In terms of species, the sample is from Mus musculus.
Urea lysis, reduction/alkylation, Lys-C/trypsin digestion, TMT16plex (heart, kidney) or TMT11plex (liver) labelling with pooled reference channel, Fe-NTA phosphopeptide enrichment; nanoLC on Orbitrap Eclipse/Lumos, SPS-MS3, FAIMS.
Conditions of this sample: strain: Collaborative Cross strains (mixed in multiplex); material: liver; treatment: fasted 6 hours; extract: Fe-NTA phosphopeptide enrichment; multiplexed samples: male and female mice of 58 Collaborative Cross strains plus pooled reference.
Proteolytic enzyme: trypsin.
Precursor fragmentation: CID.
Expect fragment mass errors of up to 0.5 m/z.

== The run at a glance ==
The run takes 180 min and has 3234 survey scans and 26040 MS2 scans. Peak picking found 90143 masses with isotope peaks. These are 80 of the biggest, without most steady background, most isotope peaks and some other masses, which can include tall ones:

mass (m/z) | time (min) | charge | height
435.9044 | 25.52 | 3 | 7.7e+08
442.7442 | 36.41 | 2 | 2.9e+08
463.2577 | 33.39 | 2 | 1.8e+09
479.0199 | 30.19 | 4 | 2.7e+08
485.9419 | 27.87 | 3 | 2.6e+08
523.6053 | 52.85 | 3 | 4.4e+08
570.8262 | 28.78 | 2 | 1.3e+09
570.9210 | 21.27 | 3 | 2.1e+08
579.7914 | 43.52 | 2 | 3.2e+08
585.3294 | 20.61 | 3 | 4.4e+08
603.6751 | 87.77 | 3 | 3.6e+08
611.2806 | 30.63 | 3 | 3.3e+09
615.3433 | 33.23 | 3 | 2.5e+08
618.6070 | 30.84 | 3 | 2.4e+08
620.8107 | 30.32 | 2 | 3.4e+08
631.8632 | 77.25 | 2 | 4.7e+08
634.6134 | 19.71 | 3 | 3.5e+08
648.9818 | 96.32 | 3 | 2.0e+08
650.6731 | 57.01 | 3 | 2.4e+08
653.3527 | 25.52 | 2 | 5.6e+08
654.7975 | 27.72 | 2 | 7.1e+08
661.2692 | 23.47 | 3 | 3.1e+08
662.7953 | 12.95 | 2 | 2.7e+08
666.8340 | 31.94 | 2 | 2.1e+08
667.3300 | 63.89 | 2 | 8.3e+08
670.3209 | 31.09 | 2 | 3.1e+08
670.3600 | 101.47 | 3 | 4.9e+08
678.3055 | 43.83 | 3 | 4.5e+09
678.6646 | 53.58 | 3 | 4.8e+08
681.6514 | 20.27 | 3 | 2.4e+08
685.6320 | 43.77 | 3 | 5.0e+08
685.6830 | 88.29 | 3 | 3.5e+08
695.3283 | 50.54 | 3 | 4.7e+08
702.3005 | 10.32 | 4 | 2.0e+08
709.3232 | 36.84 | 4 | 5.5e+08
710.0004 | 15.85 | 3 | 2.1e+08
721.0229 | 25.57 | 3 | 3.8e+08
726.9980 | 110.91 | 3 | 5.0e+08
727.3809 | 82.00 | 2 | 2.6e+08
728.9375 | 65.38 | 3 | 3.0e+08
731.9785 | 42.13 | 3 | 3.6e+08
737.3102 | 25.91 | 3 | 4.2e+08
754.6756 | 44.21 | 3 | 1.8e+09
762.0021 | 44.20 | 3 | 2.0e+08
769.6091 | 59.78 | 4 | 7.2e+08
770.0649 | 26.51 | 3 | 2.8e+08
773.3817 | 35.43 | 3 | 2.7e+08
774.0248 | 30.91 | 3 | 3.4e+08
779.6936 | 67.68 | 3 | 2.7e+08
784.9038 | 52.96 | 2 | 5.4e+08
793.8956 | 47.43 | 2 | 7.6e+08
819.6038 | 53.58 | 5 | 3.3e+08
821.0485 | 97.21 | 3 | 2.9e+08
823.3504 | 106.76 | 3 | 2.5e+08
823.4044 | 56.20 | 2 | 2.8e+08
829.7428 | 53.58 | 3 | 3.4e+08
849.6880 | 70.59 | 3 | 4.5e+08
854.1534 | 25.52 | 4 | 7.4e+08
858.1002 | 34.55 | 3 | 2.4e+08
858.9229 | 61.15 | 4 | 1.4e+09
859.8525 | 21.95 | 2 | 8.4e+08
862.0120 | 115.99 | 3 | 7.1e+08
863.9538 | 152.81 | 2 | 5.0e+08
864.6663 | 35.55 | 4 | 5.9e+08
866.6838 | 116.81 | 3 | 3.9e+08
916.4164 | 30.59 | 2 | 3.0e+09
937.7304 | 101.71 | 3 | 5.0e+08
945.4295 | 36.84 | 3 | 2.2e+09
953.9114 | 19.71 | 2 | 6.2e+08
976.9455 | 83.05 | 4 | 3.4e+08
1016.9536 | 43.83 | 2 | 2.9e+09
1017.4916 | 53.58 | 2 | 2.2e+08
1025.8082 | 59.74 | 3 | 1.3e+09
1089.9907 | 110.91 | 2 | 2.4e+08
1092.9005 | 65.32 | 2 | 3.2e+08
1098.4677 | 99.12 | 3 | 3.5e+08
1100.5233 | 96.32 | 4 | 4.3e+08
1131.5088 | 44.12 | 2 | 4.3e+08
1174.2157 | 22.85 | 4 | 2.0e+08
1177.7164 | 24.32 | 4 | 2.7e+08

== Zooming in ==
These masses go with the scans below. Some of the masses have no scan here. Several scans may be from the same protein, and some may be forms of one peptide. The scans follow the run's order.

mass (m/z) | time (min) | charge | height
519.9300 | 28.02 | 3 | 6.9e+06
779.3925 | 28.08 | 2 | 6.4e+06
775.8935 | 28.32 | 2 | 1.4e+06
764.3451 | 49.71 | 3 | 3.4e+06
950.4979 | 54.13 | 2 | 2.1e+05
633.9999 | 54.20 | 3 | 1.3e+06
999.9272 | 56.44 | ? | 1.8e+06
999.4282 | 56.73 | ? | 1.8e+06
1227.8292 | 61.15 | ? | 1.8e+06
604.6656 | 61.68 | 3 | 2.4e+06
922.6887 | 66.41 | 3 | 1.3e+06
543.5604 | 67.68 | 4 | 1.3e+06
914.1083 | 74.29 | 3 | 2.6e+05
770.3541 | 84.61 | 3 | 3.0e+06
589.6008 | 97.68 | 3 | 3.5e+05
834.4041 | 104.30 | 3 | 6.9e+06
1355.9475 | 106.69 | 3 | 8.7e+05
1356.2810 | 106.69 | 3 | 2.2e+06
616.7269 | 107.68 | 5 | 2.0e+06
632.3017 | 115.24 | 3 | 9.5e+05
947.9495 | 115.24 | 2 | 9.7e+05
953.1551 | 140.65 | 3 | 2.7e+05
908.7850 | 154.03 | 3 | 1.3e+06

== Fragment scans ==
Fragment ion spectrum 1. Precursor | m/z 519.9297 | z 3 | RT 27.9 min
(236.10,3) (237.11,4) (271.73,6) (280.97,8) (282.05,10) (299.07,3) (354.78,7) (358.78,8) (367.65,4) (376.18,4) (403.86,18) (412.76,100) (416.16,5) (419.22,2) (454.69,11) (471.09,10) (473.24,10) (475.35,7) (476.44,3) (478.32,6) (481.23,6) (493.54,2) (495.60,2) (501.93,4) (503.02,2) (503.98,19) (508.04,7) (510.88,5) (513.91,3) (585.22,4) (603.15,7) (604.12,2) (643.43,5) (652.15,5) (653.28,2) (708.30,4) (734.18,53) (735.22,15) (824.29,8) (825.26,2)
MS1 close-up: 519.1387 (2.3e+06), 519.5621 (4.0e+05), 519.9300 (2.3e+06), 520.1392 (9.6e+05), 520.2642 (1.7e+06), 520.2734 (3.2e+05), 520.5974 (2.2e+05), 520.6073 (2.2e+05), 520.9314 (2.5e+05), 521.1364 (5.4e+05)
Top candidate: [+229.1629]-SGAASMPSS[+79.9663]PK[+229.1629]
How sure: 0.95
Assignments:
(236.10,3)(?) (237.11,4)(?) (271.73,6)(y3-H3PO4++) (280.97,8)(?) (282.05,10)(?) (299.07,3)(?) (354.78,7)(?) (358.78,8)(?) (367.65,4)(b6++) (376.18,4)(y1) (403.86,18)(y5-H2O++) (412.76,100)(y5++) (416.16,5)(b7++) (419.22,2)(?) (454.69,11)(?) (471.09,10)(?) (473.24,10)(y2) (475.35,7)(?) (476.44,3)(?) (478.32,6)(y6++) (481.23,6)(?) (493.54,2)(?) (495.60,2)(?) (501.93,4)(?) (503.02,2)(?) (503.98,19)(?) (508.04,7)(?) (510.88,5)(?) (513.91,3)(?) (585.22,4)(b5-H2O) (603.15,7)(b5) (604.12,2)(b5 isotope) (643.43,5)(?) (652.15,5)(?) (653.28,2)(?) (708.30,4)(?) (734.18,53)(b6) (735.22,15)(b6 isotope) (824.29,8)(y5) (825.26,2)(y5 isotope)

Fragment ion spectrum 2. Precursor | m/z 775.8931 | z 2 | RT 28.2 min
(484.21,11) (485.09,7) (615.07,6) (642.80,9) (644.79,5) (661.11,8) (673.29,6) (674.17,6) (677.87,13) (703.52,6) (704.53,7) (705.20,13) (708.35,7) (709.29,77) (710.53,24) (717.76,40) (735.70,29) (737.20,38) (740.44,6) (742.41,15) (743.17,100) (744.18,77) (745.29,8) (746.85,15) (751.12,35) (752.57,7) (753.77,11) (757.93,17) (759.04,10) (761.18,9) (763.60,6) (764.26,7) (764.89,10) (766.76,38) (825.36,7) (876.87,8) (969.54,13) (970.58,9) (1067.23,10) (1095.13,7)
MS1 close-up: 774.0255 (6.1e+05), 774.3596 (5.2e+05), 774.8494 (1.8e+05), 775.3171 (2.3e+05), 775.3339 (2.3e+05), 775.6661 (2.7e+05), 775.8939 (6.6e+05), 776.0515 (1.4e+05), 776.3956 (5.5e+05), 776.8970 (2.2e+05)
Top candidate: [+229.1629]-QSSET[+79.9663]PQPVLR
How sure: 0.70
Other candidates: [+229.1629]-QS[+79.9663]SETPQPVLR [0.10]; [+229.1629]-QSS[+79.9663]ETPQPVLR [0.10]
Too few site-determining ions to place the modification firmly.
Assignments, assuming the first:
(484.21,11)(y4) (485.09,7)(?) (615.07,6)(?) (642.80,9)(?) (644.79,5)(?) (661.11,8)(b4) (673.29,6)(?) (674.17,6)(?) (677.87,13)(?) (703.52,6)(?) (704.53,7)(?) (705.20,13)(?) (708.35,7)(?) (709.29,77)(y6) (710.53,24)(?) (717.76,40)(?) (735.70,29)(?) (737.20,38)(?) (740.44,6)(?) (742.41,15)(?) (743.17,100)(?) (744.18,77)(?) (745.29,8)(?) (746.85,15)(?) (751.12,35)(?) (752.57,7)(?) (753.77,11)(?) (757.93,17)(?) (759.04,10)(?) (761.18,9)(?) (763.60,6)(?) (764.26,7)(?) (764.89,10)(?) (766.76,38)(parent-H2O++) (825.36,7)(b5-NH3) (876.87,8)(?) (969.54,13)(b7-H3PO4) (970.58,9)(b7-H3PO4 isotope) (1067.23,10)(b7) (1095.13,7)(?)

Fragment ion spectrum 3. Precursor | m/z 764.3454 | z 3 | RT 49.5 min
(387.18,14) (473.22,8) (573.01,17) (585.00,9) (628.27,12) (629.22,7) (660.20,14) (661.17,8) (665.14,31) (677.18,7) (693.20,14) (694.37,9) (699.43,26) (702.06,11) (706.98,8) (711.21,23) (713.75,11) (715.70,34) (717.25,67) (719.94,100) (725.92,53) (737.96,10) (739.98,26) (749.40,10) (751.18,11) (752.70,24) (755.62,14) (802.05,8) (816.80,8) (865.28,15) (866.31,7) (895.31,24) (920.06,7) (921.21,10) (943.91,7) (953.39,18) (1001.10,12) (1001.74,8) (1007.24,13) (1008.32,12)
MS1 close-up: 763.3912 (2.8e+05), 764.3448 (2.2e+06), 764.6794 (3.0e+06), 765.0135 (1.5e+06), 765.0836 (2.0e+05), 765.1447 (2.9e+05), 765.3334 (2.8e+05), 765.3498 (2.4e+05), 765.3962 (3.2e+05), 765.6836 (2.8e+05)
Top candidate: [+229.1629]-ASYSGTS[+79.9663]PSHSFISGEPDR
How sure: 0.65
Other candidates: [+229.1629]-ASYSGTSPS[+79.9663]HSFISGEPDR [0.15]
Too few site-determining ions to place the modification firmly.
Assignments, assuming the first:
(387.18,14)(y3 or y7++) (473.22,8)(?) (573.01,17)(y5 or y10++) (585.00,9)(?) (628.27,12)(?) (629.22,7)(?) (660.20,14)(y6) (661.17,8)(y6 isotope) (665.14,31)(y12++) (677.18,7)(?) (693.20,14)(?) (694.37,9)(?) (699.43,26)(y13-H3PO4++) (702.06,11)(?) (706.98,8)(?) (711.21,23)(?) (713.75,11)(?) (715.70,34)(?) (717.25,67)(?) (719.94,100)(?) (725.92,53)(?) (737.96,10)(?) (739.98,26)(?) (749.40,10)(?) (751.18,11)(?) (752.70,24)(?) (755.62,14)(?) (802.05,8)(?) (816.80,8)(b13++) (865.28,15)(b7-H3PO4) (866.31,7)(b7-H3PO4 isotope) (895.31,24)(?) (920.06,7)(?) (921.21,10)(?) (943.91,7)(?) (953.39,18)(?) (1001.10,12)(?) (1001.74,8)(b17++) (1007.24,13)(y9) (1008.32,12)(?)

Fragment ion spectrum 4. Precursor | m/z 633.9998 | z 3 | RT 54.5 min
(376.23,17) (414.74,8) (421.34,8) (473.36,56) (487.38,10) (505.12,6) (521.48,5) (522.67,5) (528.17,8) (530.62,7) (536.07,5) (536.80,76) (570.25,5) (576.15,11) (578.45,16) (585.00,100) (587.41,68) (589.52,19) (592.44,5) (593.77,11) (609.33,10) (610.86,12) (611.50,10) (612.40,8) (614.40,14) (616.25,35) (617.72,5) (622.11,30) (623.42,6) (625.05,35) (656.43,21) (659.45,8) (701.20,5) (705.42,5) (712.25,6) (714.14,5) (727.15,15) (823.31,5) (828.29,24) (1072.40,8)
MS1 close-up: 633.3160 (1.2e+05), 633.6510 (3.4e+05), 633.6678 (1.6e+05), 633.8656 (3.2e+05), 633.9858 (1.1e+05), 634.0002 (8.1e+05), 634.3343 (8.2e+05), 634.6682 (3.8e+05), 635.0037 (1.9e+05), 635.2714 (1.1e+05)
Top candidate: [+229.1629]-SPSSLSANVTSS[+79.9663]PK[+229.1629]
How sure: 0.85
Other candidates: [+229.1629]-SPSSLSANVTS[+79.9663]SPK[+229.1629] [0.10]
Too few site-determining ions to place the modification firmly.
Assignments, assuming the first:
(376.23,17)(y1) (414.74,8)(y5++) (421.34,8)(b7-H2O++) (473.36,56)(y2) (487.38,10)(b8++) (505.12,6)(?) (521.48,5)(y7++) (522.67,5)(?) (528.17,8)(?) (530.62,7)(?) (536.07,5)(?) (536.80,76)(b9++) (570.25,5)(b4-H2O) (576.15,11)(?) (578.45,16)(b10-H2O++) (585.00,100)(?) (587.41,68)(b10++) (589.52,19)(?) (592.44,5)(?) (593.77,11)(?) (609.33,10)(?) (610.86,12)(?) (611.50,10)(?) (612.40,8)(?) (614.40,14)(?) (616.25,35)(?) (617.72,5)(?) (622.11,30)(b11-H2O++ or y3-H2O) (623.42,6)(?) (625.05,35)(?) (656.43,21)(?) (659.45,8)(?) (701.20,5)(b5) (705.42,5)(b12-H2O++) (712.25,6)(?) (714.14,5)(?) (727.15,15)(y4) (823.31,5)(?) (828.29,24)(y5) (1072.40,8)(b9)

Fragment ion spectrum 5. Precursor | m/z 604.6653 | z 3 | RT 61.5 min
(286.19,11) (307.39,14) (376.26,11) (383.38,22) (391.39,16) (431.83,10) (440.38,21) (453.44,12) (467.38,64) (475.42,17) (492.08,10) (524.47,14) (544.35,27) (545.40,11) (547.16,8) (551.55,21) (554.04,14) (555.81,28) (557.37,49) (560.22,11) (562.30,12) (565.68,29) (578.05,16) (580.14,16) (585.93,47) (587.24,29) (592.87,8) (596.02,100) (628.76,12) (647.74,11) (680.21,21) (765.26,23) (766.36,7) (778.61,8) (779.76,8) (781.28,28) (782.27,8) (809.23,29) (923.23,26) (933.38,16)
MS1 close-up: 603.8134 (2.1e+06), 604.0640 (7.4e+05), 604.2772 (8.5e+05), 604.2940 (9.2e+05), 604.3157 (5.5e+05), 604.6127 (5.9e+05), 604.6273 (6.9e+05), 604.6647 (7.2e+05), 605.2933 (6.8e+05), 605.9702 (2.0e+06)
Top candidate: [+229.1629]-LLDGHPAPAS[+79.9663]PAK[+229.1629]
How sure: 0.99
Assignments:
(286.19,11)(?) (307.39,14)(?) (376.26,11)(y1) (383.38,22)(b5++) (391.39,16)(?) (431.83,10)(?) (440.38,21)(y6++) (453.44,12)(?) (467.38,64)(b7++) (475.42,17)(y8-H3PO4++ or y7++) (492.08,10)(?) (524.47,14)(y8++) (544.35,27)(y3) (545.40,11)(y3 isotope) (547.16,8)(?) (551.55,21)(b9++) (554.04,14)(?) (555.81,28)(?) (557.37,49)(?) (560.22,11)(?) (562.30,12)(?) (565.68,29)(?) (578.05,16)(?) (580.14,16)(?) (585.93,47)(b10-H3PO4++) (587.24,29)(?) (592.87,8)(y9++) (596.02,100)(?) (628.76,12)(?) (647.74,11)(?) (680.21,21)(?) (765.26,23)(b5 or y5-NH3) (766.36,7)(?) (778.61,8)(?) (779.76,8)(?) (781.28,28)(?) (782.27,8)(?) (809.23,29)(?) (923.23,26)(?) (933.38,16)(b7)

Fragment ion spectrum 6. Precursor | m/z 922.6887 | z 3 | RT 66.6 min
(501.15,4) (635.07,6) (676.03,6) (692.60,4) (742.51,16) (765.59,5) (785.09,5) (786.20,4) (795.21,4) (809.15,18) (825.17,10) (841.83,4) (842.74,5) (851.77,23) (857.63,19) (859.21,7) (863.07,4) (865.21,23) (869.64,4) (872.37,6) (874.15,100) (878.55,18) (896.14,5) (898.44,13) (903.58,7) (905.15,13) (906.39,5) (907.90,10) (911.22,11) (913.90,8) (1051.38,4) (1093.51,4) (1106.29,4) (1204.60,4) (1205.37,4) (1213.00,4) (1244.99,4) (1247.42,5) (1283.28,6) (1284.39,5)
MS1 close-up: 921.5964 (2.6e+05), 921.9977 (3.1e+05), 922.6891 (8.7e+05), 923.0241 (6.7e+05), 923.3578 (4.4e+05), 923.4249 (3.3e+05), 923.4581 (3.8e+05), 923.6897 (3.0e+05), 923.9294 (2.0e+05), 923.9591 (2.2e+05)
Top candidate: [+229.1629]-NMPNVSDS[+79.9663]ETYNSDFDDSS[+79.9663]PR
How sure: 0.25
Other candidates: [+229.1629]-NMPNVS[+79.9663]DSETYNSDFDDSS[+79.9663]PR [0.15]; [+229.1629]-NMPNVSDS[+79.9663]ETYNSDFDDS[+79.9663]SPR [0.10]; [+229.1629]-NMPNVSDSET[+79.9663]YNSDFDDSS[+79.9663]PR [0.05]
Too few site-determining ions to place the modification firmly.
Assignments, assuming the first:
(501.15,4)(?) (635.07,6)(?) (676.03,6)(?) (692.60,4)(?) (742.51,16)(y12++) (765.59,5)(?) (785.09,5)(?) (786.20,4)(?) (795.21,4)(?) (809.15,18)(?) (825.17,10)(?) (841.83,4)(?) (842.74,5)(?) (851.77,23)(?) (857.63,19)(?) (859.21,7)(?) (863.07,4)(?) (865.21,23)(?) (869.64,4)(?) (872.37,6)(b6) (874.15,100)(?) (878.55,18)(?) (896.14,5)(?) (898.44,13)(?) (903.58,7)(?) (905.15,13)(?) (906.39,5)(?) (907.90,10)(?) (911.22,11)(?) (913.90,8)(?) (1051.38,4)(?) (1093.51,4)(?) (1106.29,4)(?) (1204.60,4)(?) (1205.37,4)(?) (1213.00,4)(?) (1244.99,4)(?) (1247.42,5)(b20-H3PO4++) (1283.28,6)(b9) (1284.39,5)(?)

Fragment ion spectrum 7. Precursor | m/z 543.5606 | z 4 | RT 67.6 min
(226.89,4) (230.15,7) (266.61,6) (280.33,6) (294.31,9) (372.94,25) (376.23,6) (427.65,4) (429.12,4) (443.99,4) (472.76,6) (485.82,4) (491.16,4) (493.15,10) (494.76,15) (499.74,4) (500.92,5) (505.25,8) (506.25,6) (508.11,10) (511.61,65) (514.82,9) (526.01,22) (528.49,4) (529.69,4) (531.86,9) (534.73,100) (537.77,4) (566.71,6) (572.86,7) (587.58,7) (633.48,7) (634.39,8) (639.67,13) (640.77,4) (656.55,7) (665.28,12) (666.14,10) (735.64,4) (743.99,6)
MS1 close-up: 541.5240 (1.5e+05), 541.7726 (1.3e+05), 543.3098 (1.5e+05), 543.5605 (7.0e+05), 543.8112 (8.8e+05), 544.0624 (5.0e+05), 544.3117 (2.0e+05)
Top candidate: [+229.1629]-K[+229.1629]PTFQLSS[+79.9663]PDRK[+229.1629]
How sure: 0.70
Other candidates: [+229.1629]-K[+229.1629]PTFQLS[+79.9663]SPDRK[+229.1629] [0.15]
Too few site-determining ions to place the modification firmly.
Assignments, assuming the first:
(226.89,4)(?) (230.15,7)(?) (266.61,6)(?) (280.33,6)(?) (294.31,9)(b1++) (372.94,25)(y4++) (376.23,6)(y1) (427.65,4)(?) (429.12,4)(?) (443.99,4)(?) (472.76,6)(?) (485.82,4)(?) (491.16,4)(?) (493.15,10)(?) (494.76,15)(?) (499.74,4)(y6++) (500.92,5)(?) (505.25,8)(?) (506.25,6)(?) (508.11,10)(?) (511.61,65)(?) (514.82,9)(?) (526.01,22)(?) (528.49,4)(?) (529.69,4)(?) (531.86,9)(?) (534.73,100)(?) (537.77,4)(?) (566.71,6)(?) (572.86,7)(?) (587.58,7)(?) (633.48,7)(?) (634.39,8)(?) (639.67,13)(?) (640.77,4)(?) (656.55,7)(a2) (665.28,12)(b8-H3PO4++) (666.14,10)(?) (735.64,4)(?) (743.99,6)(y11-H3PO4++)

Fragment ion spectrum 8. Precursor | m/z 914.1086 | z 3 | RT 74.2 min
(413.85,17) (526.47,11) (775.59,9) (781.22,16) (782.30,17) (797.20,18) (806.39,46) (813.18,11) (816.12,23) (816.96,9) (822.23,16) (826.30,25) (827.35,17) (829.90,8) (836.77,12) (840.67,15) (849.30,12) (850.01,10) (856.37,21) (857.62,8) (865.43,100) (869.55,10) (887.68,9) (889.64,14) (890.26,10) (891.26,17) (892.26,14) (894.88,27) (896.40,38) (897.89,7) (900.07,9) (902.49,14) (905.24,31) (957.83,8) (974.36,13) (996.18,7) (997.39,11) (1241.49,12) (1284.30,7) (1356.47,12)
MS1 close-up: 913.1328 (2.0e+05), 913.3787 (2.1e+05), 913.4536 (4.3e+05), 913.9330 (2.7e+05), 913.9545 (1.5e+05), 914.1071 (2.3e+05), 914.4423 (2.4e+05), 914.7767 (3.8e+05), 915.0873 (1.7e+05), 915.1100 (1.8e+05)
Top candidate: [+42.0106]-AMNYS[+79.9663]AK[+229.1629]DEVDGGPAGPPGGAAK[+229.1629]
How sure: 0.40
Other candidates: [+42.0106]-AMNY[+79.9663]SAK[+229.1629]DEVDGGPAGPPGGAAK[+229.1629] [0.20]
Too few site-determining ions to place the modification firmly.
Assignments, assuming the first:
(413.85,17)(y7++) (526.47,11)(y10++) (775.59,9)(?) (781.22,16)(?) (782.30,17)(?) (797.20,18)(?) (806.39,46)(?) (813.18,11)(?) (816.12,23)(?) (816.96,9)(?) (822.23,16)(?) (826.30,25)(y7) (827.35,17)(y7 isotope) (829.90,8)(?) (836.77,12)(?) (840.67,15)(?) (849.30,12)(?) (850.01,10)(?) (856.37,21)(?) (857.62,8)(?) (865.43,100)(y8-H2O) (869.55,10)(?) (887.68,9)(?) (889.64,14)(?) (890.26,10)(?) (891.26,17)(?) (892.26,14)(?) (894.88,27)(?) (896.40,38)(?) (897.89,7)(?) (900.07,9)(?) (902.49,14)(?) (905.24,31)(?) (957.83,8)(b16++ or b17-H3PO4++) (974.36,13)(?) (996.18,7)(?) (997.39,11)(b17-H2O++) (1241.49,12)(?) (1284.30,7)(?) (1356.47,12)(?)

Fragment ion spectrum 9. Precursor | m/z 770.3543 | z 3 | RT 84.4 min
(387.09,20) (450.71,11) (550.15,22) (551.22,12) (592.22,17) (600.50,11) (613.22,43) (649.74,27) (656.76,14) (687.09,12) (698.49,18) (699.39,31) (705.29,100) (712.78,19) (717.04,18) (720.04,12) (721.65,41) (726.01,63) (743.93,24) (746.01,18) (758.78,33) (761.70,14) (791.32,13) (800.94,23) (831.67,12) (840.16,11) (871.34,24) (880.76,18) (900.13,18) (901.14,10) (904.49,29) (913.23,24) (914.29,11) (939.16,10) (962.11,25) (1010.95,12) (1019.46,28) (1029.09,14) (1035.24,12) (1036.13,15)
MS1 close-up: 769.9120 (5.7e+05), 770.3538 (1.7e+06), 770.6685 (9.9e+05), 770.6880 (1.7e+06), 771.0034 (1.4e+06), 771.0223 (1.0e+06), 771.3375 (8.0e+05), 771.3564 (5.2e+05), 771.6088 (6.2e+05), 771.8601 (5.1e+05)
Top candidate: [+229.1629]-TAS[+79.9663]ESNVYLNSFHYPDR
How sure: 0.35
Other candidates: [+229.1629]-T[+79.9663]ASESNVYLNSFHYPDR [0.30]; [+229.1629]-TASES[+79.9663]NVYLNSFHYPDR [0.25]
Too few site-determining ions to place the modification firmly.
Assignments, assuming the first:
(387.09,20)(y3) (450.71,11)(?) (550.15,22)(y4) (551.22,12)(?) (592.22,17)(?) (600.50,11)(?) (613.22,43)(?) (649.74,27)(?) (656.76,14)(y10++) (687.09,12)(y5) (698.49,18)(?) (699.39,31)(?) (705.29,100)(?) (712.78,19)(?) (717.04,18)(?) (720.04,12)(?) (721.65,41)(?) (726.01,63)(?) (743.93,24)(?) (746.01,18)(?) (758.78,33)(?) (761.70,14)(?) (791.32,13)(?) (800.94,23)(?) (831.67,12)(b13-H3PO4++) (840.16,11)(?) (871.34,24)(?) (880.76,18)(b13++) (900.13,18)(?) (901.14,10)(?) (904.49,29)(?) (913.23,24)(?) (914.29,11)(?) (939.16,10)(?) (962.11,25)(b14++) (1010.95,12)(?) (1019.46,28)(?) (1029.09,14)(?) (1035.24,12)(y8) (1036.13,15)(?)

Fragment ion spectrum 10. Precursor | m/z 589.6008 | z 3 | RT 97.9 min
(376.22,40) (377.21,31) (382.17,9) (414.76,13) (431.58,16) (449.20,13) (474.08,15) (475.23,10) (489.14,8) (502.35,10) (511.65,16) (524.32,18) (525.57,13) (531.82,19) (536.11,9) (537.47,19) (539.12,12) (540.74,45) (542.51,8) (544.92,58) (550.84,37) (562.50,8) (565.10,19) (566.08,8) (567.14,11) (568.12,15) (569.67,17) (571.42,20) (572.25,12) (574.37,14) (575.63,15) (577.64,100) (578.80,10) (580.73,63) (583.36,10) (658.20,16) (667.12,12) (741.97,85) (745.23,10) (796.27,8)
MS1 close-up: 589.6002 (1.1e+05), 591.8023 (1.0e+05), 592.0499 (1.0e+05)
Top candidate: [+229.1629]-MLLAST[+79.9663]SSDDFDR
How sure: 0.30
Other candidates: [+229.1629]-MLLASTSS[+79.9663]DDFDR [0.25]; [+229.1629]-MLLASTS[+79.9663]SDDFDR [0.20]; [+229.1629]-MLLAS[+79.9663]TSSDDFDR [0.15]
Too few site-determining ions to place the modification firmly.
Assignments, assuming the first:
(376.22,40)(?) (377.21,31)(?) (382.17,9)(?) (414.76,13)(b6-H3PO4++) (431.58,16)(?) (449.20,13)(?) (474.08,15)(?) (475.23,10)(?) (489.14,8)(?) (502.35,10)(?) (511.65,16)(y8++) (524.32,18)(?) (525.57,13)(?) (531.82,19)(?) (536.11,9)(?) (537.47,19)(?) (539.12,12)(?) (540.74,45)(?) (542.51,8)(?) (544.92,58)(?) (550.84,37)(b8++) (562.50,8)(?) (565.10,19)(?) (566.08,8)(?) (567.14,11)(?) (568.12,15)(?) (569.67,17)(?) (571.42,20)(?) (572.25,12)(?) (574.37,14)(?) (575.63,15)(?) (577.64,100)(?) (578.80,10)(?) (580.73,63)(?) (583.36,10)(?) (658.20,16)(?) (667.12,12)(y5) (741.97,85)(?) (745.23,10)(?) (796.27,8)(?)

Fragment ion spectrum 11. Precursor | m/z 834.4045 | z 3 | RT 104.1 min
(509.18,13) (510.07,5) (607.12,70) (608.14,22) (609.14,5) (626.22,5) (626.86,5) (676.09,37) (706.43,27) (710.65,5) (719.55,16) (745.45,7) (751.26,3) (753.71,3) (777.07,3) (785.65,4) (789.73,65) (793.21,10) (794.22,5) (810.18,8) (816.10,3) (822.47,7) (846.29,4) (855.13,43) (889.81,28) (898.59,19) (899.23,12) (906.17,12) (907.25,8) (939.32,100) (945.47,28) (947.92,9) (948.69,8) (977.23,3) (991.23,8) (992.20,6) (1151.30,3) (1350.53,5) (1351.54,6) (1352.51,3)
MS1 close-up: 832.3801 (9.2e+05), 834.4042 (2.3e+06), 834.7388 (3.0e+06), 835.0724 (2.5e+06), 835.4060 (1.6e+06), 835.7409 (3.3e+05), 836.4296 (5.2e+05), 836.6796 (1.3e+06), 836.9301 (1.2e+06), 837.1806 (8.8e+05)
Top candidate: [+229.1629]-TC[+57.0215]LSEGNPYVSSALSVPAS[+79.9663]PR
How sure: 0.90
Assignments:
(509.18,13)(y5-H3PO4) (510.07,5)(?) (607.12,70)(y5) (608.14,22)(?) (609.14,5)(?) (626.22,5)(?) (626.86,5)(?) (676.09,37)(b10++) (706.43,27)(y6) (710.65,5)(?) (719.55,16)(b11++) (745.45,7)(?) (751.26,3)(?) (753.71,3)(b12-H2O++) (777.07,3)(?) (785.65,4)(?) (789.73,65)(b13-H2O++) (793.21,10)(y7) (794.22,5)(y7 isotope) (810.18,8)(?) (816.10,3)(?) (822.47,7)(?) (846.29,4)(?) (855.13,43)(b14++) (889.81,28)(b15-H2O++ or b15-NH3++) (898.59,19)(b15++) (899.23,12)(?) (906.17,12)(y8 or y17++) (907.25,8)(?) (939.32,100)(b16-H2O++) (945.47,28)(?) (947.92,9)(b16++) (948.69,8)(?) (977.23,3)(y9) (991.23,8)(b7) (992.20,6)(b7 isotope) (1151.30,3)(y11) (1350.53,5)(b10) (1351.54,6)(?) (1352.51,3)(?)

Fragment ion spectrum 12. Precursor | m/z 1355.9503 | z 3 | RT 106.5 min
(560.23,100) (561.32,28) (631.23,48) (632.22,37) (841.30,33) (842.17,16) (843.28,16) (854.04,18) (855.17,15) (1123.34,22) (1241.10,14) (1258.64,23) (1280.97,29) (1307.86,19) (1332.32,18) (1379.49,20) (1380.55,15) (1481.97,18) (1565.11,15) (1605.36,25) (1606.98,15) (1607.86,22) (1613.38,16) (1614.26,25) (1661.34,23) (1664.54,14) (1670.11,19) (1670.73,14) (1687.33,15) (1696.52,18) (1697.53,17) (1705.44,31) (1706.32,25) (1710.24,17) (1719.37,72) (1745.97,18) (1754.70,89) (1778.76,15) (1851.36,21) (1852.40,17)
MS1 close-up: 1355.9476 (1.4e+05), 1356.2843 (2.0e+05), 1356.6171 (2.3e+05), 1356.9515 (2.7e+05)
Top candidate: [+229.1629]-YM[+15.9949]AENPTAGVVQEEEEDNLEYDS[+79.9663]DGNPIAPSK[+229.1629]
How sure: 0.50
Other candidates: [+229.1629]-YM[+15.9949]AENPT[+79.9663]AGVVQEEEEDNLEYDSDGNPIAPSK[+229.1629] [0.05]
Too few site-determining ions to place the modification firmly.
Assignments, assuming the first:
(560.23,100)(y3) (561.32,28)(y3 isotope) (631.23,48)(y4) (632.22,37)(?) (841.30,33)(y6) (842.17,16)(y6 isotope) (843.28,16)(?) (854.04,18)(?) (855.17,15)(?) (1123.34,22)(b8) (1241.10,14)(?) (1258.64,23)(?) (1280.97,29)(y20++) (1307.86,19)(?) (1332.32,18)(?) (1379.49,20)(?) (1380.55,15)(?) (1481.97,18)(?) (1565.11,15)(?) (1605.36,25)(?) (1606.98,15)(y27++) (1607.86,22)(?) (1613.38,16)(b26++) (1614.26,25)(?) (1661.34,23)(b27++) (1664.54,14)(?) (1670.11,19)(?) (1670.73,14)(?) (1687.33,15)(?) (1696.52,18)(?) (1697.53,17)(?) (1705.44,31)(?) (1706.32,25)(?) (1710.24,17)(?) (1719.37,72)(y29-H2O++) (1745.97,18)(?) (1754.70,89)(y30-H2O++) (1778.76,15)(?) (1851.36,21)(?) (1852.40,17)(?)

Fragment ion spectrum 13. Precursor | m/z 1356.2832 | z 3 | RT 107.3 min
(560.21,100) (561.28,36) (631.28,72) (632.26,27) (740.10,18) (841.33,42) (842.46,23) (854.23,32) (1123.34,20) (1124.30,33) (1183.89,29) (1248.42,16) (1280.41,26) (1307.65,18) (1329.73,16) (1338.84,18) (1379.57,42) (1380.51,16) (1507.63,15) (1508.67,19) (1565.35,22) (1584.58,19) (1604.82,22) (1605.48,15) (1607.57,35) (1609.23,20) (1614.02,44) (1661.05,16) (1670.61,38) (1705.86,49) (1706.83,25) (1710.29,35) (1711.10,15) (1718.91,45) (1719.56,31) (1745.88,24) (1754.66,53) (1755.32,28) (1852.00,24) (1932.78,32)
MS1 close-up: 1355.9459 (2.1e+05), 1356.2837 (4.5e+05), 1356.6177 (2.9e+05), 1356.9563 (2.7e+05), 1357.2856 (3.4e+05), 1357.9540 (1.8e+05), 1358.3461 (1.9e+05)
Top candidate: [+229.1629]-YM[+15.9949]AEN[+0.9840]PTAGVVQEEEEDNLEY[+79.9663]DSDGNPIAPSK[+229.1629]
How sure: 0.30
Other candidates: [+229.1629]-YM[+15.9949]AENPTAGVVQEEEEDNLEYDS[+79.9663]DGNPIAPSK[+229.1629] with an M+1 precursor [0.20]; [+229.1629]-YM[+15.9949]AENPT[+79.9663]AGVVQEEEEDNLEYDSDGNPIAPSK[+229.1629] with an M+1 precursor [0.15]; [+229.1629]-YM[+15.9949]AENPTAGVVQ[+0.9840]EEEEDNLEY[+79.9663]DSDGNPIAPSK[+229.1629] [0.10]
Assignments, assuming the first:
(560.21,100)(y3) (561.28,36)(y3 isotope) (631.28,72)(y4) (632.26,27)(y4 isotope) (740.10,18)(b4) (841.33,42)(y6) (842.46,23)(y6 isotope) (854.23,32)(?) (1123.34,20)(?) (1124.30,33)(b8) (1183.89,29)(b19++) (1248.42,16)(b20++) (1280.41,26)(b10 or y20++) (1307.65,18)(?) (1329.73,16)(y11) (1338.84,18)(?) (1379.57,42)(b11) (1380.51,16)(b11 isotope) (1507.63,15)(y25++ or b12) (1508.67,19)(?) (1565.35,22)(?) (1584.58,19)(?) (1604.82,22)(?) (1605.48,15)(?) (1607.57,35)(?) (1609.23,20)(?) (1614.02,44)(b26++) (1661.05,16)(?) (1670.61,38)(?) (1705.86,49)(?) (1706.83,25)(?) (1710.29,35)(?) (1711.10,15)(?) (1718.91,45)(b28++) (1719.56,31)(y29-H2O++) (1745.88,24)(?) (1754.66,53)(b29++) (1755.32,28)(y30-H2O++) (1852.00,24)(?) (1932.78,32)(?)

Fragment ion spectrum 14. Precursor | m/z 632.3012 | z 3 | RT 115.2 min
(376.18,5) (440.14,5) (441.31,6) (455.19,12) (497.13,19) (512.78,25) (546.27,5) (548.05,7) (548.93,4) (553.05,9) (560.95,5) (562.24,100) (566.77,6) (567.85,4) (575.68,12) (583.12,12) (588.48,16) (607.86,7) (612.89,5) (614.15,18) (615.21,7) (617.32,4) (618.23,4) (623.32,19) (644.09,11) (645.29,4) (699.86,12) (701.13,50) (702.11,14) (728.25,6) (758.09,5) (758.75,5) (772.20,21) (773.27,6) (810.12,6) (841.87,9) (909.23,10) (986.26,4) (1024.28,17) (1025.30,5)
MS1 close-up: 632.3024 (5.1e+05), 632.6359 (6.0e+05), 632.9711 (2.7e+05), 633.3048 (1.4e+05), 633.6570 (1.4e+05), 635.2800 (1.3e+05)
Top candidate: [+229.1629]-GS[+79.9663]LQDVDVAGFGNLGH
How sure: 0.99
Assignments:
(376.18,5)(?) (440.14,5)(y4) (441.31,6)(?) (455.19,12)(b6++) (497.13,19)(y5) (512.78,25)(?) (546.27,5)(?) (548.05,7)(?) (548.93,4)(?) (553.05,9)(b8-H2O++) (560.95,5)(?) (562.24,100)(b8++) (566.77,6)(?) (567.85,4)(?) (575.68,12)(?) (583.12,12)(?) (588.48,16)(?) (607.86,7)(?) (612.89,5)(?) (614.15,18)(?) (615.21,7)(?) (617.32,4)(?) (618.23,4)(?) (623.32,19)(?) (644.09,11)(y6) (645.29,4)(y6 isotope) (699.86,12)(b11++) (701.13,50)(y7) (702.11,14)(y7 isotope) (728.25,6)(b12++) (758.09,5)(?) (758.75,5)(?) (772.20,21)(y8) (773.27,6)(y8 isotope) (810.12,6)(b5) (841.87,9)(b14++) (909.23,10)(b6) (986.26,4)(y10) (1024.28,17)(b7) (1025.30,5)(?)

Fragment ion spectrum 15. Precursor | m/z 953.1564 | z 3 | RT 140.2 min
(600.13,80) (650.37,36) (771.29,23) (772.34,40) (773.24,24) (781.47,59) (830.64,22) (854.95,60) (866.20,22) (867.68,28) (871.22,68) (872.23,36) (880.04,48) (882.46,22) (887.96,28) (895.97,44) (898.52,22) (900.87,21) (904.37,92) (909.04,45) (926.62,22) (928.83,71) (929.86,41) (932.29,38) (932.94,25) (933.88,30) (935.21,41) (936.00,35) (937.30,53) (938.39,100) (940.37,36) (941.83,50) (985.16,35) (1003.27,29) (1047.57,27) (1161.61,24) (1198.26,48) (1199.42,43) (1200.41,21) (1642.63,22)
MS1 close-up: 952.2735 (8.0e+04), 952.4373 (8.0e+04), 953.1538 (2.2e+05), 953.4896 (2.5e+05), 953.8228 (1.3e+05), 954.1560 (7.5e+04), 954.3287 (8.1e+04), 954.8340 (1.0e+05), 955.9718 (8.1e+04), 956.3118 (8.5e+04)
Top candidate: [+229.1629]-ESS[+79.9663]YSSLSPPTLTPVMPVNAGGK[+229.1629]
How sure: 0.15
Other candidates: [+229.1629]-ES[+79.9663]SYSSLSPPTLTPVMPVNAGGK[+229.1629] [0.15]; [+229.1629]-ESSYSSLS[+79.9663]PPTLTPVMPVNAGGK[+229.1629] [0.10]; [+229.1629]-ESSYS[+79.9663]SLSPPTLTPVMPVNAGGK[+229.1629] [0.10]
Too few site-determining ions to place the modification firmly.
Assignments, assuming the first:
(600.13,80)(y10++) (650.37,36)(y11++) (771.29,23)(b12-H2O++ or b12-NH3++) (772.34,40)(?) (773.24,24)(?) (781.47,59)(b13-H3PO4++) (830.64,22)(b13++) (854.95,60)(y15++) (866.20,22)(?) (867.68,28)(?) (871.22,68)(y7) (872.23,36)(y7 isotope) (880.04,48)(?) (882.46,22)(?) (887.96,28)(?) (895.97,44)(?) (898.52,22)(?) (900.87,21)(?) (904.37,92)(?) (909.04,45)(?) (926.62,22)(?) (928.83,71)(b15++) (929.86,41)(?) (932.29,38)(b6-H2O) (932.94,25)(?) (933.88,30)(?) (935.21,41)(?) (936.00,35)(?) (937.30,53)(?) (938.39,100)(?) (940.37,36)(?) (941.83,50)(?) (985.16,35)(b16-H2O++) (1003.27,29)(?) (1047.57,27)(?) (1161.61,24)(?) (1198.26,48)(?) (1199.42,43)(?) (1200.41,21)(?) (1642.63,22)(?)

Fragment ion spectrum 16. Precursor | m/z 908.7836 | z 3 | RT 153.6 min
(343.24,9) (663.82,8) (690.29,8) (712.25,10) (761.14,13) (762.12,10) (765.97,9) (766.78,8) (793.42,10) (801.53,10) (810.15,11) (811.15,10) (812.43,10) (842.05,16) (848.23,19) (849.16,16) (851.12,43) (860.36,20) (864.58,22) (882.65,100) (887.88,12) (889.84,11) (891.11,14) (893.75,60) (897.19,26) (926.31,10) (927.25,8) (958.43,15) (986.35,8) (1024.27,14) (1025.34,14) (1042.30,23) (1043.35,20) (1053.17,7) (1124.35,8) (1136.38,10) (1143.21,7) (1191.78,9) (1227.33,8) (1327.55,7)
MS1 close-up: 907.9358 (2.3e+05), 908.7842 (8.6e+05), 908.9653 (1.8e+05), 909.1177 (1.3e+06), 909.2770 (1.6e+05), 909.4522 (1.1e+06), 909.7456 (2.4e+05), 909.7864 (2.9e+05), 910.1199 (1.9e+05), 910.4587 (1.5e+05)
Top candidate: [+229.1629]-GS[+79.9663]LQDVDVAGFGNLGHSASFLAPR
How sure: 0.99
Assignments:
(343.24,9)(?) (663.82,8)(y13++) (690.29,8)(y6) (712.25,10)(b5-H3PO4) (761.14,13)(y7) (762.12,10)(?) (765.97,9)(y15++) (766.78,8)(?) (793.42,10)(?) (801.53,10)(y16++) (810.15,11)(b5) (811.15,10)(?) (812.43,10)(?) (842.05,16)(b14++ or y17-H2O++) (848.23,19)(y8) (849.16,16)(?) (851.12,43)(y17++) (860.36,20)(?) (864.58,22)(?) (882.65,100)(?) (887.88,12)(?) (889.84,11)(b16-H3PO4++) (891.11,14)(?) (893.75,60)(?) (897.19,26)(?) (926.31,10)(b7-H3PO4) (927.25,8)(b7-H3PO4 isotope) (958.43,15)(y19++) (986.35,8)(?) (1024.27,14)(b7) (1025.34,14)(?) (1042.30,23)(y10) (1043.35,20)(?) (1053.17,7)(?) (1124.35,8)(?) (1136.38,10)(y22++) (1143.21,7)(?) (1191.78,9)(b21++) (1227.33,8)(b22++) (1327.55,7)(?)

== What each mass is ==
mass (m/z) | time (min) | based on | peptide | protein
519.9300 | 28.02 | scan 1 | [+229.1629]-SGAASMPSS[+79.9663]PK[+229.1629] | Phldb2
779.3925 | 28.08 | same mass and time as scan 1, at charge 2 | [+229.1629]-SGAASMPSS[+79.9663]PK[+229.1629] | Phldb2
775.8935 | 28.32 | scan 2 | [+229.1629]-QSSET[+79.9663]PQPVLR (site uncertain) | Phldb2
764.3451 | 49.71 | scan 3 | [+229.1629]-ASYSGTS[+79.9663]PSHSFISGEPDR (uncertain) | Phldb2, if the peptide is right
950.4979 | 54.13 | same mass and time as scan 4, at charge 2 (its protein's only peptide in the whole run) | [+229.1629]-SPSSLSANVTSS[+79.9663]PK[+229.1629] (site uncertain) | Usp32 (rests on one peptide)
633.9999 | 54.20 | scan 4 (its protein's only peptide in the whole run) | [+229.1629]-SPSSLSANVTSS[+79.9663]PK[+229.1629] (site uncertain) | Usp32 (rests on one peptide)
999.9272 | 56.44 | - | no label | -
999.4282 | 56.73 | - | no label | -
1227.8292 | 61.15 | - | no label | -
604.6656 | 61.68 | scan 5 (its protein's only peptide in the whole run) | [+229.1629]-LLDGHPAPAS[+79.9663]PAK[+229.1629] | Tmem176b (rests on one peptide)
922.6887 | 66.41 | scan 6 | [+229.1629]-NMPNVSDS[+79.9663]ETYNSDFDDSS[+79.9663]PR (only a guess) | Dnttip2, if the peptide is right
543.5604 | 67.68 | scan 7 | [+229.1629]-K[+229.1629]PTFQLSS[+79.9663]PDRK[+229.1629] (site uncertain) | Dnttip2
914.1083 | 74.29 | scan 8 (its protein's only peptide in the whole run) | [+42.0106]-AMNYS[+79.9663]AK[+229.1629]DEVDGGPAGPPGGAAK[+229.1629] (only a guess) | Tmem30a, if the peptide is right (rests on one peptide)
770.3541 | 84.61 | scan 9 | [+229.1629]-TAS[+79.9663]ESNVYLNSFHYPDR (site uncertain) | Phldb2
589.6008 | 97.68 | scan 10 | [+229.1629]-MLLAST[+79.9663]SSDDFDR (site uncertain) | Phldb2
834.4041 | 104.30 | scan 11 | [+229.1629]-TC[+57.0215]LSEGNPYVSSALSVPAS[+79.9663]PR | Phldb2
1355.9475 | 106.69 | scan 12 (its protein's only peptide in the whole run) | [+229.1629]-YM[+15.9949]AENPTAGVVQEEEEDNLEYDS[+79.9663]DGNPIAPSK[+229.1629] (only a guess) | Ddx42, if the peptide is right (rests on one peptide)
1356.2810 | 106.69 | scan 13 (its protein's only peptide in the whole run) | [+229.1629]-YM[+15.9949]AEN[+0.9840]PTAGVVQEEEEDNLEY[+79.9663]DSDGNPIAPSK[+229.1629] (only a guess) | Ddx42, if the peptide is right (rests on one peptide)
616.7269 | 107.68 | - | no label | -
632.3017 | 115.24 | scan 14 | [+229.1629]-GS[+79.9663]LQDVDVAGFGNLGH | Phldb2
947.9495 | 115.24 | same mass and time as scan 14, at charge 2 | [+229.1629]-GS[+79.9663]LQDVDVAGFGNLGH | Phldb2
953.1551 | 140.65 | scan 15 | [+229.1629]-ESS[+79.9663]YSSLSPPTLTPVMPVNAGGK[+229.1629] (only a guess) | Jmjd1c, if the peptide is right
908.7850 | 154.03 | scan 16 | [+229.1629]-GS[+79.9663]LQDVDVAGFGNLGHSASFLAPR | Phldb2

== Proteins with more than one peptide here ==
- Scans 1, 2, 9, 10, 11, 14 and 16: 7 peptides of Pleckstrin homology-like domain family B member 2 (Phldb2, Q8K1N2). These scans cover residues 195-205, 315-335, 340-352, 396-406, 509-532 and 974-990 of its 1249 residues. Scan 3 may belong here too.